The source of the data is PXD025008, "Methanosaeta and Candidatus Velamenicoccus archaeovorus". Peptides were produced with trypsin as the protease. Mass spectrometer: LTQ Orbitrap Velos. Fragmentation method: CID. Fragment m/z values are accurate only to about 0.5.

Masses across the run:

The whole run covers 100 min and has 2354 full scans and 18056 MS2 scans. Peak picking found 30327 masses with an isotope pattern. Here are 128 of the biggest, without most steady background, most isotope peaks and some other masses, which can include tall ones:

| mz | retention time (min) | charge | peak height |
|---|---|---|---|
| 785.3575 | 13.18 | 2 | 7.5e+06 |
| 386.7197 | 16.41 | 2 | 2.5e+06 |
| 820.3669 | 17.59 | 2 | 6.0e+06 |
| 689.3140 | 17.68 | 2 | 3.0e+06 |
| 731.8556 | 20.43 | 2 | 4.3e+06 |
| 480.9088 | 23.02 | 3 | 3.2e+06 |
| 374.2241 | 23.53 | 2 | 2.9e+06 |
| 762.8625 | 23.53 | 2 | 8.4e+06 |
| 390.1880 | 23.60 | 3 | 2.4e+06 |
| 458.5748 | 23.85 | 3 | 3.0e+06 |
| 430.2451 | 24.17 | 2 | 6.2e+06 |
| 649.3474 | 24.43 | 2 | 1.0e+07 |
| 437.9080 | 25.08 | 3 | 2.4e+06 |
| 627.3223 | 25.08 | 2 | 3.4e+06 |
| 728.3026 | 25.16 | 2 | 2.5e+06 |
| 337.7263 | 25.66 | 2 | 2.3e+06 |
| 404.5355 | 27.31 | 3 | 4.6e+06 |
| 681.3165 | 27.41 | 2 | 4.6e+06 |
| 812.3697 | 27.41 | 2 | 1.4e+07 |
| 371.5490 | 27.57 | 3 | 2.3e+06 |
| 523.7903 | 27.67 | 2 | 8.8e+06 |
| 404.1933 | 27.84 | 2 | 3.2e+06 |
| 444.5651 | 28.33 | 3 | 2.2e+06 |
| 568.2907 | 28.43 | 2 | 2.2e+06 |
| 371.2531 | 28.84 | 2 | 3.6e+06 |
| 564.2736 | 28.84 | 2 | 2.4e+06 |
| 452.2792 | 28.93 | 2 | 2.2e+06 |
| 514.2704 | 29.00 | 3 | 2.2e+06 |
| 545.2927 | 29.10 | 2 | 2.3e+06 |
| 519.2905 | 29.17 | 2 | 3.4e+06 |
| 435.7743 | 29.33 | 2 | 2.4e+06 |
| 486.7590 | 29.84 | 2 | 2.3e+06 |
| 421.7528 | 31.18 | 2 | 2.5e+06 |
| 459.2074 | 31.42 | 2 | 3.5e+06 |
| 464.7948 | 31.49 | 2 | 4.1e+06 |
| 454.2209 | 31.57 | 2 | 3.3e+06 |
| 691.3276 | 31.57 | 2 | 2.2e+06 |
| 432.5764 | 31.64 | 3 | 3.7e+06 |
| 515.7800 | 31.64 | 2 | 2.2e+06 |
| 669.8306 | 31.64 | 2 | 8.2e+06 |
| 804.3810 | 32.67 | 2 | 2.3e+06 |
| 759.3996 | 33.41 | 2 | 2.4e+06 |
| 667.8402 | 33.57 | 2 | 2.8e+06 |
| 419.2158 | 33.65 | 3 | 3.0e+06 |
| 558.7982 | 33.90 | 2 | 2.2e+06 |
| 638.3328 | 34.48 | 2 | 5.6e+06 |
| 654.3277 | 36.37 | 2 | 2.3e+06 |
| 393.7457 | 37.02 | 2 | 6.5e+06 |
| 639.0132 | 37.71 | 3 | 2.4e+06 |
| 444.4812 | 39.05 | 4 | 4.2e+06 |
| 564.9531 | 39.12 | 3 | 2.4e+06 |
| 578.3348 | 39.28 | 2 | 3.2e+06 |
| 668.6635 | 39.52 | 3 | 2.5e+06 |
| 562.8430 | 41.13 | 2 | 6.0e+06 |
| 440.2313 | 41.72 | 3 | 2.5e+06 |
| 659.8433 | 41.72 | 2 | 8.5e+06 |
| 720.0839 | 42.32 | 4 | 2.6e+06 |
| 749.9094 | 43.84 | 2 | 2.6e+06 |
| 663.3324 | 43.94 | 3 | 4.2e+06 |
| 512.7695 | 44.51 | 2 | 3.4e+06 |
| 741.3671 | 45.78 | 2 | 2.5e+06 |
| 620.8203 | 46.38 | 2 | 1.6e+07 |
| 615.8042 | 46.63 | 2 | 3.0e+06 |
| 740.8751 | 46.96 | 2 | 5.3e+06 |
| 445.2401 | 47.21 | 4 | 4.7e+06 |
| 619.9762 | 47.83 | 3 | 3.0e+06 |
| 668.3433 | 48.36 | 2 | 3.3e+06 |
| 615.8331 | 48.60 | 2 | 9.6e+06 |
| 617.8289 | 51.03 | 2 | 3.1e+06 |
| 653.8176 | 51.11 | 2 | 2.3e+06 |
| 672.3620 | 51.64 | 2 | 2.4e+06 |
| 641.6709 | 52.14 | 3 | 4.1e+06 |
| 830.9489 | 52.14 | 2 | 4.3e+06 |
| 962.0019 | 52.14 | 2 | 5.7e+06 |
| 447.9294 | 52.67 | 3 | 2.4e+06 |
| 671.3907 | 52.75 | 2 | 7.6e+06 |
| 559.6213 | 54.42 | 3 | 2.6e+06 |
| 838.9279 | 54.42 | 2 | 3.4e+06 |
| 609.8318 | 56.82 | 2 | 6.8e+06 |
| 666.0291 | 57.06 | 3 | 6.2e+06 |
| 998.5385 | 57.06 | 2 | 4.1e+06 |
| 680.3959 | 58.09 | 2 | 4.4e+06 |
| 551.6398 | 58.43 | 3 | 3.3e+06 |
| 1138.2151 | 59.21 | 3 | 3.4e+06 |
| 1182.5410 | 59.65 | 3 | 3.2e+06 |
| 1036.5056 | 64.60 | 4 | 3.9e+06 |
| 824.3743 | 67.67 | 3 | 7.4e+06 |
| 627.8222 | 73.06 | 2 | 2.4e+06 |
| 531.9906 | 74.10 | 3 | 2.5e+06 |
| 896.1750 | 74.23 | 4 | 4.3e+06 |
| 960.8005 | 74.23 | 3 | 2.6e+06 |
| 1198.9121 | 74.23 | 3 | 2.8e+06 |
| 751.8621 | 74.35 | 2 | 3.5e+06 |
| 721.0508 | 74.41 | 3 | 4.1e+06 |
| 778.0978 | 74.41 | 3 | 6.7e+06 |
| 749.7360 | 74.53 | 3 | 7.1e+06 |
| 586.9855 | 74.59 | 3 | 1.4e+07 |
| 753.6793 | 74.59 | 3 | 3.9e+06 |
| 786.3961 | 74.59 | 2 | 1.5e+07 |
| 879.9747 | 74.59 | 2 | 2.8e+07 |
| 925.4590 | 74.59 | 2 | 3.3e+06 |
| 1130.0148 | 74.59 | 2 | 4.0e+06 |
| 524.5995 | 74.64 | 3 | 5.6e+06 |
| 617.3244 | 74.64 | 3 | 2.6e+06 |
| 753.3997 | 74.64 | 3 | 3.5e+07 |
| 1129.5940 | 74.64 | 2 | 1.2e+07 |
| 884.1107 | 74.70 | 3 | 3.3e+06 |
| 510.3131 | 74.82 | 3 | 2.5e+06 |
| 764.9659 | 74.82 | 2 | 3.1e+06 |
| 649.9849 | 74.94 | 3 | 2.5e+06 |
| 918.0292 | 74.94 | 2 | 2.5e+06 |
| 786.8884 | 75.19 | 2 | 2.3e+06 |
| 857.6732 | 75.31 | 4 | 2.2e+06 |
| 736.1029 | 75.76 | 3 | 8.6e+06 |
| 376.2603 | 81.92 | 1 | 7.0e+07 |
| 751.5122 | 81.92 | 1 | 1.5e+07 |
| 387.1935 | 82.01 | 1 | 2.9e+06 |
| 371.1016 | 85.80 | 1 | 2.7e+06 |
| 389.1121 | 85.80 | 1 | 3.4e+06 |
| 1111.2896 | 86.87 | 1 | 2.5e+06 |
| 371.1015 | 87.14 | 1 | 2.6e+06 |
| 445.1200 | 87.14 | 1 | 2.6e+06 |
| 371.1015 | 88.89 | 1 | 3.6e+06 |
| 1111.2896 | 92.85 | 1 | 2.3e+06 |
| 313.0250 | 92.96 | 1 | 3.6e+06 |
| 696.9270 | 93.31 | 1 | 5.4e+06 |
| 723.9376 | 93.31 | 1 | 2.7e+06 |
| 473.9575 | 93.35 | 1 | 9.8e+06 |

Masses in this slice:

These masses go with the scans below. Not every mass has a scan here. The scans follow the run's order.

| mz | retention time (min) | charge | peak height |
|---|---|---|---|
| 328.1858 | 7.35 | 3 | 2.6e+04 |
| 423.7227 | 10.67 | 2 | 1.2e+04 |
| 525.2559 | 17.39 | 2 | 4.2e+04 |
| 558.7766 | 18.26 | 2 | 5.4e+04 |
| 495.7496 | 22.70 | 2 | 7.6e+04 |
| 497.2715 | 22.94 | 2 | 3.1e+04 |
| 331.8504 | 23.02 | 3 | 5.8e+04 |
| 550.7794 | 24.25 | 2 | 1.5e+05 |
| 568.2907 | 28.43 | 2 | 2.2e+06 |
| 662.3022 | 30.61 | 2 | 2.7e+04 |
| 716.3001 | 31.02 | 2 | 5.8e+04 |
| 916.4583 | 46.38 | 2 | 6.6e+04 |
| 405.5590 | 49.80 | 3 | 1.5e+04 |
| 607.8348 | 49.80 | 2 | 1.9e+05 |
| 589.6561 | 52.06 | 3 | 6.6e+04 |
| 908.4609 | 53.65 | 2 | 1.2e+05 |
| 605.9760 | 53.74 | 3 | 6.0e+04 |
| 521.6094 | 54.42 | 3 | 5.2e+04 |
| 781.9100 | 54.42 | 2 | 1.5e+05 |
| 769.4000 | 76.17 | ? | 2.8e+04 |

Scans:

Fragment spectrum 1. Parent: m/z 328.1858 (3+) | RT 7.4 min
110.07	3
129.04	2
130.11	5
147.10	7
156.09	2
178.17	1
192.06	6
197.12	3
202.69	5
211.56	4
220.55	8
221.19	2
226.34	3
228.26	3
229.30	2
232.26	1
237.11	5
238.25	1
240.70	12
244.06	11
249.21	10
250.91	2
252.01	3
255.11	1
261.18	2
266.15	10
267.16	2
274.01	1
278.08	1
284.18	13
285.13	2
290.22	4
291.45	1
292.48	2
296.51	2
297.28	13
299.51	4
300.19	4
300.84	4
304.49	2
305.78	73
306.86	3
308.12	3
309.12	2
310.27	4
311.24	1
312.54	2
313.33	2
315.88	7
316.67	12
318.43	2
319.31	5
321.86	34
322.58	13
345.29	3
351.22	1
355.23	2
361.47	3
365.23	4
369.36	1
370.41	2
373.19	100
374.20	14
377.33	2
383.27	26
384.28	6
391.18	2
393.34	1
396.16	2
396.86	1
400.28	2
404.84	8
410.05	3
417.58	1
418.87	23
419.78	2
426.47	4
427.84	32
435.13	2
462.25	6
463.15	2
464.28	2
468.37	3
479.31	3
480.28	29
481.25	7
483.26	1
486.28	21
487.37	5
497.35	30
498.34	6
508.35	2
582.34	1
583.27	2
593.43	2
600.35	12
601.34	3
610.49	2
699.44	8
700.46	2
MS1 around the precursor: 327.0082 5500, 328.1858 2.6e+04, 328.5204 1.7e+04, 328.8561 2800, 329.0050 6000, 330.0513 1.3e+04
First choice: RSELNVHK
Posterior probability: 0.99
Matched peaks:
b3 373.19
y5^2+ 305.78
p-18^3+ 321.86
y4 497.35
y4-17 480.28
y3 383.27
b7^2+ 418.87
b4 486.28
b3 isotope 374.20
y2 284.18
b5 600.35
b2 244.06
y4^2+ 249.21
y2-18 266.15
b6 699.44
y1 147.10
y4-17 isotope 481.25
y4 isotope 498.34
y3 isotope 384.28
y1-17 130.11
b4 isotope 487.37
y3-18 365.23
Imm-H 110.07
b5 isotope 601.34
b3-18 355.23
b6 isotope 700.46

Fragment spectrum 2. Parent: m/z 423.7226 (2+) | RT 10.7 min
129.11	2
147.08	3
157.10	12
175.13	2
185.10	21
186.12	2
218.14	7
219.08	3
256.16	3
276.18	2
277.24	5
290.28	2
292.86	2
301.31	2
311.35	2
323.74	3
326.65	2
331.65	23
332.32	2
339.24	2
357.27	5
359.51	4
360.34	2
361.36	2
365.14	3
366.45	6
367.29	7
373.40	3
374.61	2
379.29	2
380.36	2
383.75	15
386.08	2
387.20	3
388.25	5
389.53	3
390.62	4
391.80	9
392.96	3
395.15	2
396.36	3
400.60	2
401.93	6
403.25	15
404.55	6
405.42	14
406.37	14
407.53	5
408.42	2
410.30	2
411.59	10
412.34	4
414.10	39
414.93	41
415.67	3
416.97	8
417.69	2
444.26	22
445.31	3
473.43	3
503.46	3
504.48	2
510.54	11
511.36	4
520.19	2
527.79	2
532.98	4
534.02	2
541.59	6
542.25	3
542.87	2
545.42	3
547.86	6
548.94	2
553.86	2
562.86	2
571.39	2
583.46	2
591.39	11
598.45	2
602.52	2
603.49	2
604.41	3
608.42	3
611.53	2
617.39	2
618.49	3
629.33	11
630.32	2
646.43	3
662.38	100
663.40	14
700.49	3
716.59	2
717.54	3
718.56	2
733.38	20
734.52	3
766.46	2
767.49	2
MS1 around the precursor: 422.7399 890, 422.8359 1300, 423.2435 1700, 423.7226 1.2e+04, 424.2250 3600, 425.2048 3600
First choice: LAAM[Oxidation]PEAK
Posterior probability: 0.90
Matched peaks:
y6 662.38
p-18^2+ 414.93
y6^2+ 331.65
y4 444.26
b2 185.10
y7 733.38
b4 403.25
y6 isotope 663.40
a2 157.10
b6 629.33
y5 591.39
y2 218.14
y4 isotope 445.31
y1 147.08
b3 256.16
y7 isotope 734.52
y1-18 129.11
b6 isotope 630.32

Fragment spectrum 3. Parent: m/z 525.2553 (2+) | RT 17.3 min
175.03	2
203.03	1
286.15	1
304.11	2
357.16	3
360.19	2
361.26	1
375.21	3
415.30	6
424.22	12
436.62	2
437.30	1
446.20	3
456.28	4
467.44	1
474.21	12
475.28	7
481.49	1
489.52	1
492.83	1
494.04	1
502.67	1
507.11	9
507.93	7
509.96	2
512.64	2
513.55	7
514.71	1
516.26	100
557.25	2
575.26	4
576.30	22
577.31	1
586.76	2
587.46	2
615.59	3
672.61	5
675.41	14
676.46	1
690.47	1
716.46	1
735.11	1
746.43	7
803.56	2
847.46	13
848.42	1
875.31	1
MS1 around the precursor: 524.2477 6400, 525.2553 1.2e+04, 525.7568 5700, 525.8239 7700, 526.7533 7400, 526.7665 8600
First choice: AMTAVTDNAR
Posterior probability: 0.99
Matched peaks:
p-18^2+ 516.26
y5 576.30
y6 675.41
y8 847.46
b5 474.21
y8^2+ 424.22
y7 746.43
y4 475.28
y8-18^2+ 415.30
b6 575.26
b5-18 456.28
b4-18 357.16
a5 446.20
b4 375.21
b3 304.11
b6-18 557.25
y8 isotope 848.42
y5 isotope 577.31
y6 isotope 676.46

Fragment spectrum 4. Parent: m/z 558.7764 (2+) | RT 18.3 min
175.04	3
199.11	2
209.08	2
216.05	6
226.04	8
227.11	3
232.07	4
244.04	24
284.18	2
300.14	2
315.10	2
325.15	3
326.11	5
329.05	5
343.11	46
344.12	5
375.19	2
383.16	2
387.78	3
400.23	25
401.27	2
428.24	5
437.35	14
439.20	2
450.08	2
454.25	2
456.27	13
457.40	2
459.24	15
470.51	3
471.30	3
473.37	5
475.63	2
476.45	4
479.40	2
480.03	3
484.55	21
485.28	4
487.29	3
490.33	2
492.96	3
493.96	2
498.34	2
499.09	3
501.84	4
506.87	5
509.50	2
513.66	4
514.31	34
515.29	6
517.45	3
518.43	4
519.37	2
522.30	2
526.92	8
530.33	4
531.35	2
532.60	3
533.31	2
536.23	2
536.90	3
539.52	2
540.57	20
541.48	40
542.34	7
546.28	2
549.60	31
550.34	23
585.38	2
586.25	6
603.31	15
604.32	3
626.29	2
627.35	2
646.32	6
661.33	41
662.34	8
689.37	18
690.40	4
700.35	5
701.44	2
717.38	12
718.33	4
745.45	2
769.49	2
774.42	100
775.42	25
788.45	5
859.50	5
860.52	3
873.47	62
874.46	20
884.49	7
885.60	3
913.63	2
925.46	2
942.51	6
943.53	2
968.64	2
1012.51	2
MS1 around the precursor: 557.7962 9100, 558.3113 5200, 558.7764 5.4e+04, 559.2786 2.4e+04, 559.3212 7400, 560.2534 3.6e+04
First choice: NEVLM[Oxidation]NPQR
Posterior probability: 0.99
Matched peaks:
y6 774.42
y7 873.47
b3 343.11
y5 661.33
y4 514.31
p-18^2+ 549.60
y6 isotope 775.42
y3 400.23
b2 244.04
y7 isotope 874.46
a6 689.37
b5 603.31
y7^2+ 437.35
b4 456.27
b6 717.38
b2-18 226.04
y5 isotope 662.34
b8 942.51
b5-17 586.25
y4 isotope 515.29
a2 216.05
b3-17 326.11
b6-17 700.35
b6 isotope 718.33
b5 isotope 604.32
b3-18 325.15
y1 175.04
y3 isotope 401.27
b4 isotope 457.40
b8 isotope 943.53
a3 315.10
b4-17 439.20
b8-17 925.46
b6-17 isotope 701.44

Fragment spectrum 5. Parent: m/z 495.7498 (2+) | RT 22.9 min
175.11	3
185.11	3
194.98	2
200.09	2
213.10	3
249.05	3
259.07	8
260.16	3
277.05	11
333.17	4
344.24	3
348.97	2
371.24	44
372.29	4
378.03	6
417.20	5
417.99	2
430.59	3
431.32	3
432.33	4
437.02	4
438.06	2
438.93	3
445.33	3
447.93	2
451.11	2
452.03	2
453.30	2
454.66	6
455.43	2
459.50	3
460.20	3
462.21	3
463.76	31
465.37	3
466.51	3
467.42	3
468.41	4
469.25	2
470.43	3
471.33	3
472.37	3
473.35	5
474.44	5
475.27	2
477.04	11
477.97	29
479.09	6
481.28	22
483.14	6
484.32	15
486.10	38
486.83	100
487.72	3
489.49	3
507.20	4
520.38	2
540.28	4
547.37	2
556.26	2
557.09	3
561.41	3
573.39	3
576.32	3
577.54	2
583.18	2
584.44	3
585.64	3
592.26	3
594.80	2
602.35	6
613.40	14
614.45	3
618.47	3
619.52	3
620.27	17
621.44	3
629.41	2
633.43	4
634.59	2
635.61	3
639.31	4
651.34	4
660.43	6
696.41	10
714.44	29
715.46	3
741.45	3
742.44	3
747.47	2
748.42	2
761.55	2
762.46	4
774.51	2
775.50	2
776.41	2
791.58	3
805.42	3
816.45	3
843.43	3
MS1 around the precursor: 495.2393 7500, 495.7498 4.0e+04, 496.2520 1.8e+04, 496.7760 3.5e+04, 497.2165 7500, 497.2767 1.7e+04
First choice: M[Oxidation]ETEIPVR
Posterior probability: 0.99
Matched peaks:
p-18^2+ 486.83
y3 371.24
y6 714.44
b5 620.27
y4 484.32
y5 613.40
b2 277.05
y6-18 696.41
b2-18 259.07
b4 507.20
y3 isotope 372.29
y1 175.11
b5 isotope 621.44
y6 isotope 715.46
y5 isotope 614.45
b7 816.45
a2 249.05
y7 843.43

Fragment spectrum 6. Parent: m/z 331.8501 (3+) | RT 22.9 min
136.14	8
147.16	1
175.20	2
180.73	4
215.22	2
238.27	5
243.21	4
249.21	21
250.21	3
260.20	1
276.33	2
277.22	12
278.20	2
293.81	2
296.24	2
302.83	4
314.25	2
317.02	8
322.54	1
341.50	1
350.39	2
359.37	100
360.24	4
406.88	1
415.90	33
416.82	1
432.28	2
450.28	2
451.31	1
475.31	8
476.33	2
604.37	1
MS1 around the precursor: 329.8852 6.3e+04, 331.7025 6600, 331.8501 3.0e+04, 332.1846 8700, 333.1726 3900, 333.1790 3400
First choice: YLLEN[Deamidated]GRK
Posterior probability: 0.99
Matched peaks:
y6^2+ 359.37
y7^2+ 415.90
a2 249.21
b2 277.22
y4 475.31
y4^2+ 238.27
y3^2+ 180.73
y5^2+ 302.83
y6-18^2+ 350.39
y5-18^2+ 293.81
y4 isotope 476.33
y5 604.37

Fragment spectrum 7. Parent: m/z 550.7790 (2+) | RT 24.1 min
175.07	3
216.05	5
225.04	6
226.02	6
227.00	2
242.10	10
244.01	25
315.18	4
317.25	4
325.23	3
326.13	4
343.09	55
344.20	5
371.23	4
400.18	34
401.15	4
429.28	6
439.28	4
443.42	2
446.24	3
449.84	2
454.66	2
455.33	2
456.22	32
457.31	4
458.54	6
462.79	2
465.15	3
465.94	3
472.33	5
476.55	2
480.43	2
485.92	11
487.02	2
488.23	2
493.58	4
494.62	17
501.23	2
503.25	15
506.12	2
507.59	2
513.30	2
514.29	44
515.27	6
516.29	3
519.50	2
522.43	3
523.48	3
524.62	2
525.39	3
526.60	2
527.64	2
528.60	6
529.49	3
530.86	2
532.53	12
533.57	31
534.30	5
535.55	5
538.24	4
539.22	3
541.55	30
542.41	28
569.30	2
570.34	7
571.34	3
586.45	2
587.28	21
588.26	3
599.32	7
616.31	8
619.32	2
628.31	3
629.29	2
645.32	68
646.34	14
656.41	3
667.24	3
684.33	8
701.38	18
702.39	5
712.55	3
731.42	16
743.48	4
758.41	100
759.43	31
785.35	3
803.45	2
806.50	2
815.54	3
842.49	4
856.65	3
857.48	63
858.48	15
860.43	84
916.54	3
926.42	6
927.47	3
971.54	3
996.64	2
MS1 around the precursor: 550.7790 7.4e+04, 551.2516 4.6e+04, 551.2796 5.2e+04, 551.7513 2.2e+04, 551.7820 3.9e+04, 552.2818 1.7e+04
Compared with scan 4, the neutral mass is about 15.99 Da lighter. Shared peaks include that scan's b2, b3, b4, y1, y3 and y4. Shifted by that mass: that scan's b5 to 587.28, b6 to 701.38, b8 to 926.42, y5 to 645.32, y6 to 758.41.
First choice: NEVLMNPQR
Posterior probability: 0.99
Matched peaks:
y6 758.41
y5 645.32
y7 857.48
b3 343.09
y4 514.29
y3 400.18
b4 456.22
y6 isotope 759.43
p-18^2+ 541.55
b2 244.01
b5 587.28
b6 701.38
y7 isotope 858.48
y5 isotope 646.34
b6-17 684.33
b5-17 570.34
b2-18 226.02
y4 isotope 515.27
b8 926.42
b6 isotope 702.39
a2 216.05
y3 isotope 401.15
b4 isotope 457.31
b4-17 439.28
b3-17 326.13
a3 315.18
b8 isotope 927.47
y1 175.07
b5-17 isotope 571.34
y5-17 628.31
b3-18 325.23
b5 isotope 588.26
b5-18 569.30

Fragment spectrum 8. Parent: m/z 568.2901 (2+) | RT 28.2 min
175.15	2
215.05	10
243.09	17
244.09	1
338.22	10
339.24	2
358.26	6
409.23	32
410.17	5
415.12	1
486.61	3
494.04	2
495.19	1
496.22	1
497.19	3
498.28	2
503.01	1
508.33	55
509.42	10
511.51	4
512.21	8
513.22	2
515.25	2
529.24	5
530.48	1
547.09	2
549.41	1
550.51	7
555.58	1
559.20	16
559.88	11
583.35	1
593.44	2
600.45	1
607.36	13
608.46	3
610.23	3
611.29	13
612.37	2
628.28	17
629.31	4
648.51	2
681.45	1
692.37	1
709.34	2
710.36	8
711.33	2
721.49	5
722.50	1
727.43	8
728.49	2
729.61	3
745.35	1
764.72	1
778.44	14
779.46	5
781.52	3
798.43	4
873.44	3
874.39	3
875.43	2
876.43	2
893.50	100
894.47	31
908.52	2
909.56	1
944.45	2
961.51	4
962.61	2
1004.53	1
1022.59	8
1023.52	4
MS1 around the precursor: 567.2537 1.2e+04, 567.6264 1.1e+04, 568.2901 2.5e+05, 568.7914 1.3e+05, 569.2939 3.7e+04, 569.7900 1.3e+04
First choice: not identified

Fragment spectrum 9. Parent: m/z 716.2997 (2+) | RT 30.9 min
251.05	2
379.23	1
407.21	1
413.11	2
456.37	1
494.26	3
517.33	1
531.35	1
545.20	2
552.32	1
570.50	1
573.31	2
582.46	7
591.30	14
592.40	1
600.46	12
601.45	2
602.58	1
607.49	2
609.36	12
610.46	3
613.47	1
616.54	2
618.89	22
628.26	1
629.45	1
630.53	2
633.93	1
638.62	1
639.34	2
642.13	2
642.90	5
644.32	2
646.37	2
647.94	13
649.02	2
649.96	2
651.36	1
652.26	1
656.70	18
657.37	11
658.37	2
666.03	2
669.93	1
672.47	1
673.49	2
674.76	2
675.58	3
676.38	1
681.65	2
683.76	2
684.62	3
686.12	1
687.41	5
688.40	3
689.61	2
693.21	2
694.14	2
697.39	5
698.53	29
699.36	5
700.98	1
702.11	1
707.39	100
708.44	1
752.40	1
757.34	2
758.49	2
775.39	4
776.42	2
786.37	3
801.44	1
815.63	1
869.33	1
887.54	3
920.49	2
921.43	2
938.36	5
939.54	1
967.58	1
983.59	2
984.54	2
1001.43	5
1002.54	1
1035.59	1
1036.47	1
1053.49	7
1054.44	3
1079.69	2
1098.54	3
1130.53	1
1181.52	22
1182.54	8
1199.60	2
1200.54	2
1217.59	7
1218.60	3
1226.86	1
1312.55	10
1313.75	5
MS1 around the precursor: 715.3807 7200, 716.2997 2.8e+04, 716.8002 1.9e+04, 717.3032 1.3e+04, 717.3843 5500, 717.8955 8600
First choice: DVSENTEYDKMT
Posterior probability: 0.99
Matched peaks:
p-18^2+ 707.39
b10 1181.52
b11^2+ 656.70
b10^2+ 591.30
b11-18^2+ 647.94
y10^2+ 609.36
y10-18^2+ 600.46
y5 657.37
b11 1312.55
b10 isotope 1182.54
y10 1217.59
b9 1053.49
b8 938.36
y8 1001.43
b7 775.39
y4 494.26
y6 786.37
y10 isotope 1218.60
b9 isotope 1054.44
y7 887.54
b5 545.20
y5-18 639.34
b4-18 413.11
b7-18 757.34
y2 251.05
b7 isotope 776.42
y5 isotope 658.37
y8 isotope 1002.54
b8 isotope 939.54

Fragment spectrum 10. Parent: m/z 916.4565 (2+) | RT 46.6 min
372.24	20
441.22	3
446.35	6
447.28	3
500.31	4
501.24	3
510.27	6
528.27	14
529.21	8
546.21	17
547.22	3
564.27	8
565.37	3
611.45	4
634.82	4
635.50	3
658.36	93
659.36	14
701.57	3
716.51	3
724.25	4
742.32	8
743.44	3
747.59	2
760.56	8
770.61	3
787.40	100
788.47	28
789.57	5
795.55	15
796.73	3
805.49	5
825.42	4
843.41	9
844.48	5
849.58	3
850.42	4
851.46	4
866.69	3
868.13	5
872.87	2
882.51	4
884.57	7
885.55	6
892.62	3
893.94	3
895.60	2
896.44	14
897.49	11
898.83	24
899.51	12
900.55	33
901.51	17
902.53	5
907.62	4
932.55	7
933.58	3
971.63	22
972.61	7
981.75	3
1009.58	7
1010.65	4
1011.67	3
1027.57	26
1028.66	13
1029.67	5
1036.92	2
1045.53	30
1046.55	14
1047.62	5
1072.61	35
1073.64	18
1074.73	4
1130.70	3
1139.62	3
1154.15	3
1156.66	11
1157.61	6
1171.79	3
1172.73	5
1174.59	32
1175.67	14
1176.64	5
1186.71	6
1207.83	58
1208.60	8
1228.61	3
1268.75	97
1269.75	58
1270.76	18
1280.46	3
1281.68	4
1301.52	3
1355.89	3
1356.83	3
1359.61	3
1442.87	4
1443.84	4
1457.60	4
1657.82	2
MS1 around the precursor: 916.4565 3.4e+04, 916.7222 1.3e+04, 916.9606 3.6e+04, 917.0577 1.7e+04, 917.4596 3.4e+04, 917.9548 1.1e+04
First choice: EIM[Oxidation]SSPVTAIEPDASIR
Posterior probability: 0.99
Matched peaks:
y7 787.40
y12 1268.75
y6 658.36
y12 isotope 1269.75
y10 1072.61
y8 900.55
b11 1174.59
b10 1045.53
y7 isotope 788.47
b10-18 1027.57
y9 971.63
b3-18 372.24
y10 isotope 1073.64
y8 isotope 901.51
b5-18 546.21
y15^2+ 795.55
b11 isotope 1175.67
y6 isotope 659.36
b10 isotope 1046.55
b10-18 isotope 1028.66
b11-18 1156.66
b8-18 843.41
b7-18 742.32
b7 760.56
b5 564.27
y9 isotope 972.61
b9 932.55
b11-18 isotope 1157.61
y4 446.35
b8-18 isotope 844.48
y14 1442.87
y8-18 882.51
y14 isotope 1443.84
y13 isotope 1356.83
b5-18 isotope 547.22
y13 1355.89
b5 isotope 565.37
b9 isotope 933.58
y11 1171.79
b7-18 isotope 743.44
b16 1657.82

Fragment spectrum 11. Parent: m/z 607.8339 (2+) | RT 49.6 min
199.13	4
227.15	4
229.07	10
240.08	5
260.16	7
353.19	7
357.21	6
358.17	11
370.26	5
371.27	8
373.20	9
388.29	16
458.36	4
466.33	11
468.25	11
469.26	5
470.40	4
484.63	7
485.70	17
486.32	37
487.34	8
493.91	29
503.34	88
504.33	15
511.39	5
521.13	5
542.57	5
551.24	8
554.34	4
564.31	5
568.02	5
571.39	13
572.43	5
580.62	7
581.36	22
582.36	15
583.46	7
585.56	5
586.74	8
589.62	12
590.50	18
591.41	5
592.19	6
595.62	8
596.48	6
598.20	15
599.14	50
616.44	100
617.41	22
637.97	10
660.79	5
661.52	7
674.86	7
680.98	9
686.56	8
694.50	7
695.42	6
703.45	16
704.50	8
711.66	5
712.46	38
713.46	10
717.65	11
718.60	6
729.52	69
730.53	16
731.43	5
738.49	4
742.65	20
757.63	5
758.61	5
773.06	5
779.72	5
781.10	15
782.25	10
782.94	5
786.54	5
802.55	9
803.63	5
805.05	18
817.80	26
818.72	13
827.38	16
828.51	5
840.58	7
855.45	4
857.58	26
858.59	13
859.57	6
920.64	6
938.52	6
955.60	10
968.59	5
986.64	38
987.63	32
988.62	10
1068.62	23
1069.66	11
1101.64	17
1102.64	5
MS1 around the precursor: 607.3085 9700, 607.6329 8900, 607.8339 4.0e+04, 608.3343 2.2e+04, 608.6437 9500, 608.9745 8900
First choice: IDEQIIDQLK
Posterior probability: 0.99
Matched peaks:
y5 616.44
y4 503.34
y6 729.52
p-18^2+ 599.14
y8 986.64
b6 712.46
b4 486.32
y8^2+ 493.91
y7 857.58
b9 1068.62
b5-18 581.36
y5 isotope 617.41
y9 1101.64
y3 388.29
b7 827.38
y6 isotope 730.53
y4 isotope 504.33
y7 isotope 858.59
a5 571.39
b9 isotope 1069.66
b4-18 468.25
b3 358.17
b2 229.07
b8 955.60
b6 isotope 713.46
y3-17 371.27
b4 isotope 487.34
b6-18 694.50
y7-17 840.58
b8-17 938.52
y3-18 370.26
y9 isotope 1102.64
b7 isotope 828.51
y8-18 968.59
a4 458.36

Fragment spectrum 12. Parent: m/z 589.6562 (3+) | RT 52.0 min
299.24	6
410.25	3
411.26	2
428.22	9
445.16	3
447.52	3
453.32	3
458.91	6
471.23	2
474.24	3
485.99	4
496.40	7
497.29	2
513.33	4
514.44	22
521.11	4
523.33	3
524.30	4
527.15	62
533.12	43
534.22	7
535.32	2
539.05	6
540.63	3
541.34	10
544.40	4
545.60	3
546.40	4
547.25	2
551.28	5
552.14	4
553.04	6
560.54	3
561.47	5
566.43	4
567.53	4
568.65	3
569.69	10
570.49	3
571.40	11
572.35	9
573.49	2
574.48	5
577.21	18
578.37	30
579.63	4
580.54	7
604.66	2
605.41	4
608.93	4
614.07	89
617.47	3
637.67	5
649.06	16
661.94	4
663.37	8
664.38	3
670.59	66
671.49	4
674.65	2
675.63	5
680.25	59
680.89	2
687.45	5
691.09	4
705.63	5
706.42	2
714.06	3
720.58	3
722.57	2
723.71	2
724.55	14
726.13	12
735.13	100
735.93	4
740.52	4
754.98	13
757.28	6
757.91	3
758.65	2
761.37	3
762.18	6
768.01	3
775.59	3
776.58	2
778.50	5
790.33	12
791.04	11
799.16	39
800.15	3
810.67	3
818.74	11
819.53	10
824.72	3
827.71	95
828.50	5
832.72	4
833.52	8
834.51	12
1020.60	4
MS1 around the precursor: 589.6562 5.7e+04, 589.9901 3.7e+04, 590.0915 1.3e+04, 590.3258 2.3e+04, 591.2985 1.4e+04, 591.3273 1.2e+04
First choice: LGQEIAQGHGLEFIVR
Posterior probability: 0.99
Matched peaks:
y13^2+ 735.13
y15^2+ 827.71
y11^2+ 614.07
y12^2+ 670.59
y14^3+ 533.12
y14^2+ 799.16
y10^2+ 578.37
y9^2+ 514.44
y13-18^2+ 726.13
b5 541.34
b4 428.22
y7 833.52
y5 663.37
b3 299.24
b7 740.52
y5 isotope 664.38

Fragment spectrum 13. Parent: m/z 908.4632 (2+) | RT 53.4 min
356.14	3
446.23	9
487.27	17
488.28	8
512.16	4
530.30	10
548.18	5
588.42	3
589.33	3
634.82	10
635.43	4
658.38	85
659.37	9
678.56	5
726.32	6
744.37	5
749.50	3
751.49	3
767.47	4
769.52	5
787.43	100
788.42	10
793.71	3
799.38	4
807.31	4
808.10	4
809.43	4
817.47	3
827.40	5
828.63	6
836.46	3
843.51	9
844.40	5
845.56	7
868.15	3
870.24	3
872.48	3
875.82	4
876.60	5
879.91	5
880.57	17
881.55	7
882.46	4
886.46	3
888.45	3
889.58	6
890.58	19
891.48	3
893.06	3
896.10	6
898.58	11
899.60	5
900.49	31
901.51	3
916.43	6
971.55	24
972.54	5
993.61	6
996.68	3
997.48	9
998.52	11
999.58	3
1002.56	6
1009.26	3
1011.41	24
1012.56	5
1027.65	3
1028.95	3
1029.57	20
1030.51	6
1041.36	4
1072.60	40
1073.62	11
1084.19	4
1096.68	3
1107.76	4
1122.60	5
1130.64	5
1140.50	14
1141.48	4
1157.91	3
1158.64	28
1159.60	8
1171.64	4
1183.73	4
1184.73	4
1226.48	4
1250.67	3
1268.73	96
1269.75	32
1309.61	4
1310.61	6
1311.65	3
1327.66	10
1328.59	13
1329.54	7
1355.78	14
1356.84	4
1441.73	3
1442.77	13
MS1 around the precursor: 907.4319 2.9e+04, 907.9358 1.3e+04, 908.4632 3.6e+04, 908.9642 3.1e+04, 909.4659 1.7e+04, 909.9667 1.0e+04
Relative to scan 10, this peptide measures about 15.99 Da lighter. The peaks in common include that scan's y7, y8, y9, y10, y11, y12, y13 and y14. Moved by the same mass: that scan's b5 to 548.18, b7 to 744.37, b9 to 916.43, b10 to 1029.57, b11 to 1158.64.
First choice: EIMSSPVTAIEPDASIR
Posterior probability: 0.99
Matched peaks:
y7 787.43
y12 1268.73
y6 658.38
y10 1072.60
y12 isotope 1269.75
y8 900.49
b11 1158.64
y9 971.55
b10 1029.57
b11-18 1140.50
y13 1355.78
y14 1442.77
b9-18 898.58
y10 isotope 1073.62
y7 isotope 788.42
b5-18 530.30
y12^2+ 634.82
y6 isotope 659.37
y4 446.23
b11 isotope 1159.60
b8 845.56
b9 916.43
b10 isotope 1030.51
b7-18 726.32
b8-18 827.40
y9 isotope 972.54
a11 1130.64
b5 548.18
b7 744.37
y13 isotope 1356.84
b11-18 isotope 1141.48
y11 1171.64
a8 817.47
y8 isotope 901.51
a9 888.45
b14 1441.73
b3-18 356.14
y12-18 1250.67

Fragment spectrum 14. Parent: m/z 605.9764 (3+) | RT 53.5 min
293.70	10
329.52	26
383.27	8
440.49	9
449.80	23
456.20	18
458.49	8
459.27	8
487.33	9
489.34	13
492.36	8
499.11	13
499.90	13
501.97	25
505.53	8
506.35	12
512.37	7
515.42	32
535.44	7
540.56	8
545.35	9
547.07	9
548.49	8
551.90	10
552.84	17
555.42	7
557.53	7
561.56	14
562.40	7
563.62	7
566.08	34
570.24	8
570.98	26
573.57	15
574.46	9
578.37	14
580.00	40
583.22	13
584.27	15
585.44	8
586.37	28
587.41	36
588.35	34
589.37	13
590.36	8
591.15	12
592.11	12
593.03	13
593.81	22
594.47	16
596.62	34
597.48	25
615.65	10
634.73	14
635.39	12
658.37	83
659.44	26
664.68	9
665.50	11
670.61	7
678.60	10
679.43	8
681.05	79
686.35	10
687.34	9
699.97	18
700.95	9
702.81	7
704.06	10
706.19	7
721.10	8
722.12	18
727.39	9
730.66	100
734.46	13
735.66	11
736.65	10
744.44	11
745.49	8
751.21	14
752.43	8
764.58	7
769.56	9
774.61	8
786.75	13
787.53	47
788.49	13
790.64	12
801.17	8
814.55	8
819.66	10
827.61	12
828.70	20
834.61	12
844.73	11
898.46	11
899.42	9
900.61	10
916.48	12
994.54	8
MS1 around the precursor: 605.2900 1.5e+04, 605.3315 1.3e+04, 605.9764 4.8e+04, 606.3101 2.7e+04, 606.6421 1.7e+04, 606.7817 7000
The same neutral mass as scan 13, at another charge and at about the same time. Recurring here: that scan's b7, b9, y6 and y8.
First choice: EIMSSPVTAIEPDASIR
Posterior probability: 0.99
Matched peaks:
y6 658.37
y7 or y15^2+ 787.53
b11^2+ 580.00
b10^2+ 515.42
y11^2+ 586.37
y6 isotope 659.44
y14^2+ 722.12
b9 916.48
b7 744.44
y8 900.61
y13^2+ 678.60

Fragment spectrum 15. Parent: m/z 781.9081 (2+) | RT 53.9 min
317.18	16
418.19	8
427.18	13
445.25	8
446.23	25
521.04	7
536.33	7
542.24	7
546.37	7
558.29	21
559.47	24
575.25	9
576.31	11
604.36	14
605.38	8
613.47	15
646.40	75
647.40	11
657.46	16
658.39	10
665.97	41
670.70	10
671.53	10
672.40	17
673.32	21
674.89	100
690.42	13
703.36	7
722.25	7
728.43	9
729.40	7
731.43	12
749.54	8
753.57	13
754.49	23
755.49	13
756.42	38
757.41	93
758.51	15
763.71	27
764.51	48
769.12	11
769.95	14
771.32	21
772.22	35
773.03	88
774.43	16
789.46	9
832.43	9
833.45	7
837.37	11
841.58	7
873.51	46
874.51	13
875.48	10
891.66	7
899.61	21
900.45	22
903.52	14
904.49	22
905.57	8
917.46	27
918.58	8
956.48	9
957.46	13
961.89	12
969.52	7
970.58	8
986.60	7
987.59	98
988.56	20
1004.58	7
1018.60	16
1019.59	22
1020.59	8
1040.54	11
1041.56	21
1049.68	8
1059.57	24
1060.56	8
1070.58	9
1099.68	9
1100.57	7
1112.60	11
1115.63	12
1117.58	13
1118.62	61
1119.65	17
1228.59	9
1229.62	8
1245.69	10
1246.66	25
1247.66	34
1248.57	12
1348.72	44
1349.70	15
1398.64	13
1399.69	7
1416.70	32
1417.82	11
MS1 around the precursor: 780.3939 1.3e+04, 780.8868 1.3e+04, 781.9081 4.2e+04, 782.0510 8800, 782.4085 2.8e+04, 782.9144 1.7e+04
First choice: TLTEMNVQSLEGLK
Posterior probability: 0.99
Matched peaks:
y12^2+ 674.89
y9 987.59
y7-17 757.41
p-18^2+ 773.03
y6 646.40
y10 1118.62
y8 873.51
y12 1348.72
y12-18^2+ 665.97
y11 1247.66
b13 1416.70
b8 917.46
y4 446.23
b11 1246.66
y5 559.47
b8-17 900.45
b5-18 558.29
b6-17 673.32
b7-18 771.32
y9 isotope 988.56
y10 isotope 1119.65
b6-18 672.40
y3 317.18
y7 774.43
y7-17 isotope 758.51
y12 isotope 1349.70
y8 isotope 874.51
b4-18 427.18
b6 690.42
b13-18 1398.64
b10 1117.58
y11 isotope 1248.57
y13^2+ 731.43
b5 576.31
y6 isotope 647.40
b13 isotope 1417.82
b11-18 1228.59
b7 789.46
b8 isotope 918.58
y9-17 970.58
b4 445.25
y9-18 969.52
b9-18 986.60
b9 1004.58

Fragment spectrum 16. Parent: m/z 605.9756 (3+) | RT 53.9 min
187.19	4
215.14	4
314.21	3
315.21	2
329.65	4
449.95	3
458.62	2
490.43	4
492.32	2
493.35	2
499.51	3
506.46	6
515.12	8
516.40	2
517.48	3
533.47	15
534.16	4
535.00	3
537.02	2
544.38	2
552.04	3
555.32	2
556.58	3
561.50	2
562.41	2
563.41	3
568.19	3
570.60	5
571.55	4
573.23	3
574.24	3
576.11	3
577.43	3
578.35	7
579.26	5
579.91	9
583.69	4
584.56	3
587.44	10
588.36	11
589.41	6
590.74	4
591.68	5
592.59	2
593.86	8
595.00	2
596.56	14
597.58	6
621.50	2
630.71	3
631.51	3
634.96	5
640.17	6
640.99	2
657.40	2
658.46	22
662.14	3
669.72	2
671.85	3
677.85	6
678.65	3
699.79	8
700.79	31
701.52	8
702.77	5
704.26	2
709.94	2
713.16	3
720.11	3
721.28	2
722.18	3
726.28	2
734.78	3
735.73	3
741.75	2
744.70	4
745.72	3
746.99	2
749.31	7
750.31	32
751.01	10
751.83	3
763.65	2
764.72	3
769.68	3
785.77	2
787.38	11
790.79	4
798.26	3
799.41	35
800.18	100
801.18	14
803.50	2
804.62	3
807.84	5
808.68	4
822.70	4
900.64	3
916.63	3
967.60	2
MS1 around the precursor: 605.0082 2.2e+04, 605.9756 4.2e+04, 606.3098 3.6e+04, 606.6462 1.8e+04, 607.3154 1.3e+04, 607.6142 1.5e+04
First choice: EIMSSPVTAIEPDASIR
Posterior probability: 0.90
Matched peaks:
y6 658.46
y7 787.38
b11^2+ 579.91

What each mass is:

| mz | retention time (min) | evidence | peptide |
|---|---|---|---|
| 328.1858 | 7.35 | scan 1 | RSELNVHK |
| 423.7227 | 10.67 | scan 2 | LAAM[Oxidation]PEAK |
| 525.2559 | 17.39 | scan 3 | AMTAVTDNAR |
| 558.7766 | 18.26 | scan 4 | NEVLM[Oxidation]NPQR |
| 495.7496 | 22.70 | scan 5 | M[Oxidation]ETEIPVR |
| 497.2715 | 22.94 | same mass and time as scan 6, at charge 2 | YLLEN[Deamidated]GRK |
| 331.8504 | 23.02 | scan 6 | YLLEN[Deamidated]GRK |
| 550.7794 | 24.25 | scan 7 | NEVLMNPQR |
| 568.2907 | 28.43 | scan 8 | no label |
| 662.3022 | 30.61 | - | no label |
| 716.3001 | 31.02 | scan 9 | DVSENTEYDKMT |
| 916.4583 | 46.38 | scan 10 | EIM[Oxidation]SSPVTAIEPDASIR |
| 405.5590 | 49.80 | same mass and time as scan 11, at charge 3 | IDEQIIDQLK |
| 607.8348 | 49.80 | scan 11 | IDEQIIDQLK |
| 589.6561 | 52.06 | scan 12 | LGQEIAQGHGLEFIVR |
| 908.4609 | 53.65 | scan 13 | EIMSSPVTAIEPDASIR |
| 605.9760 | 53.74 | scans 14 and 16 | EIMSSPVTAIEPDASIR |
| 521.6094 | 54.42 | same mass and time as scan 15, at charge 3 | TLTEMNVQSLEGLK |
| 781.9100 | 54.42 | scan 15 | TLTEMNVQSLEGLK |
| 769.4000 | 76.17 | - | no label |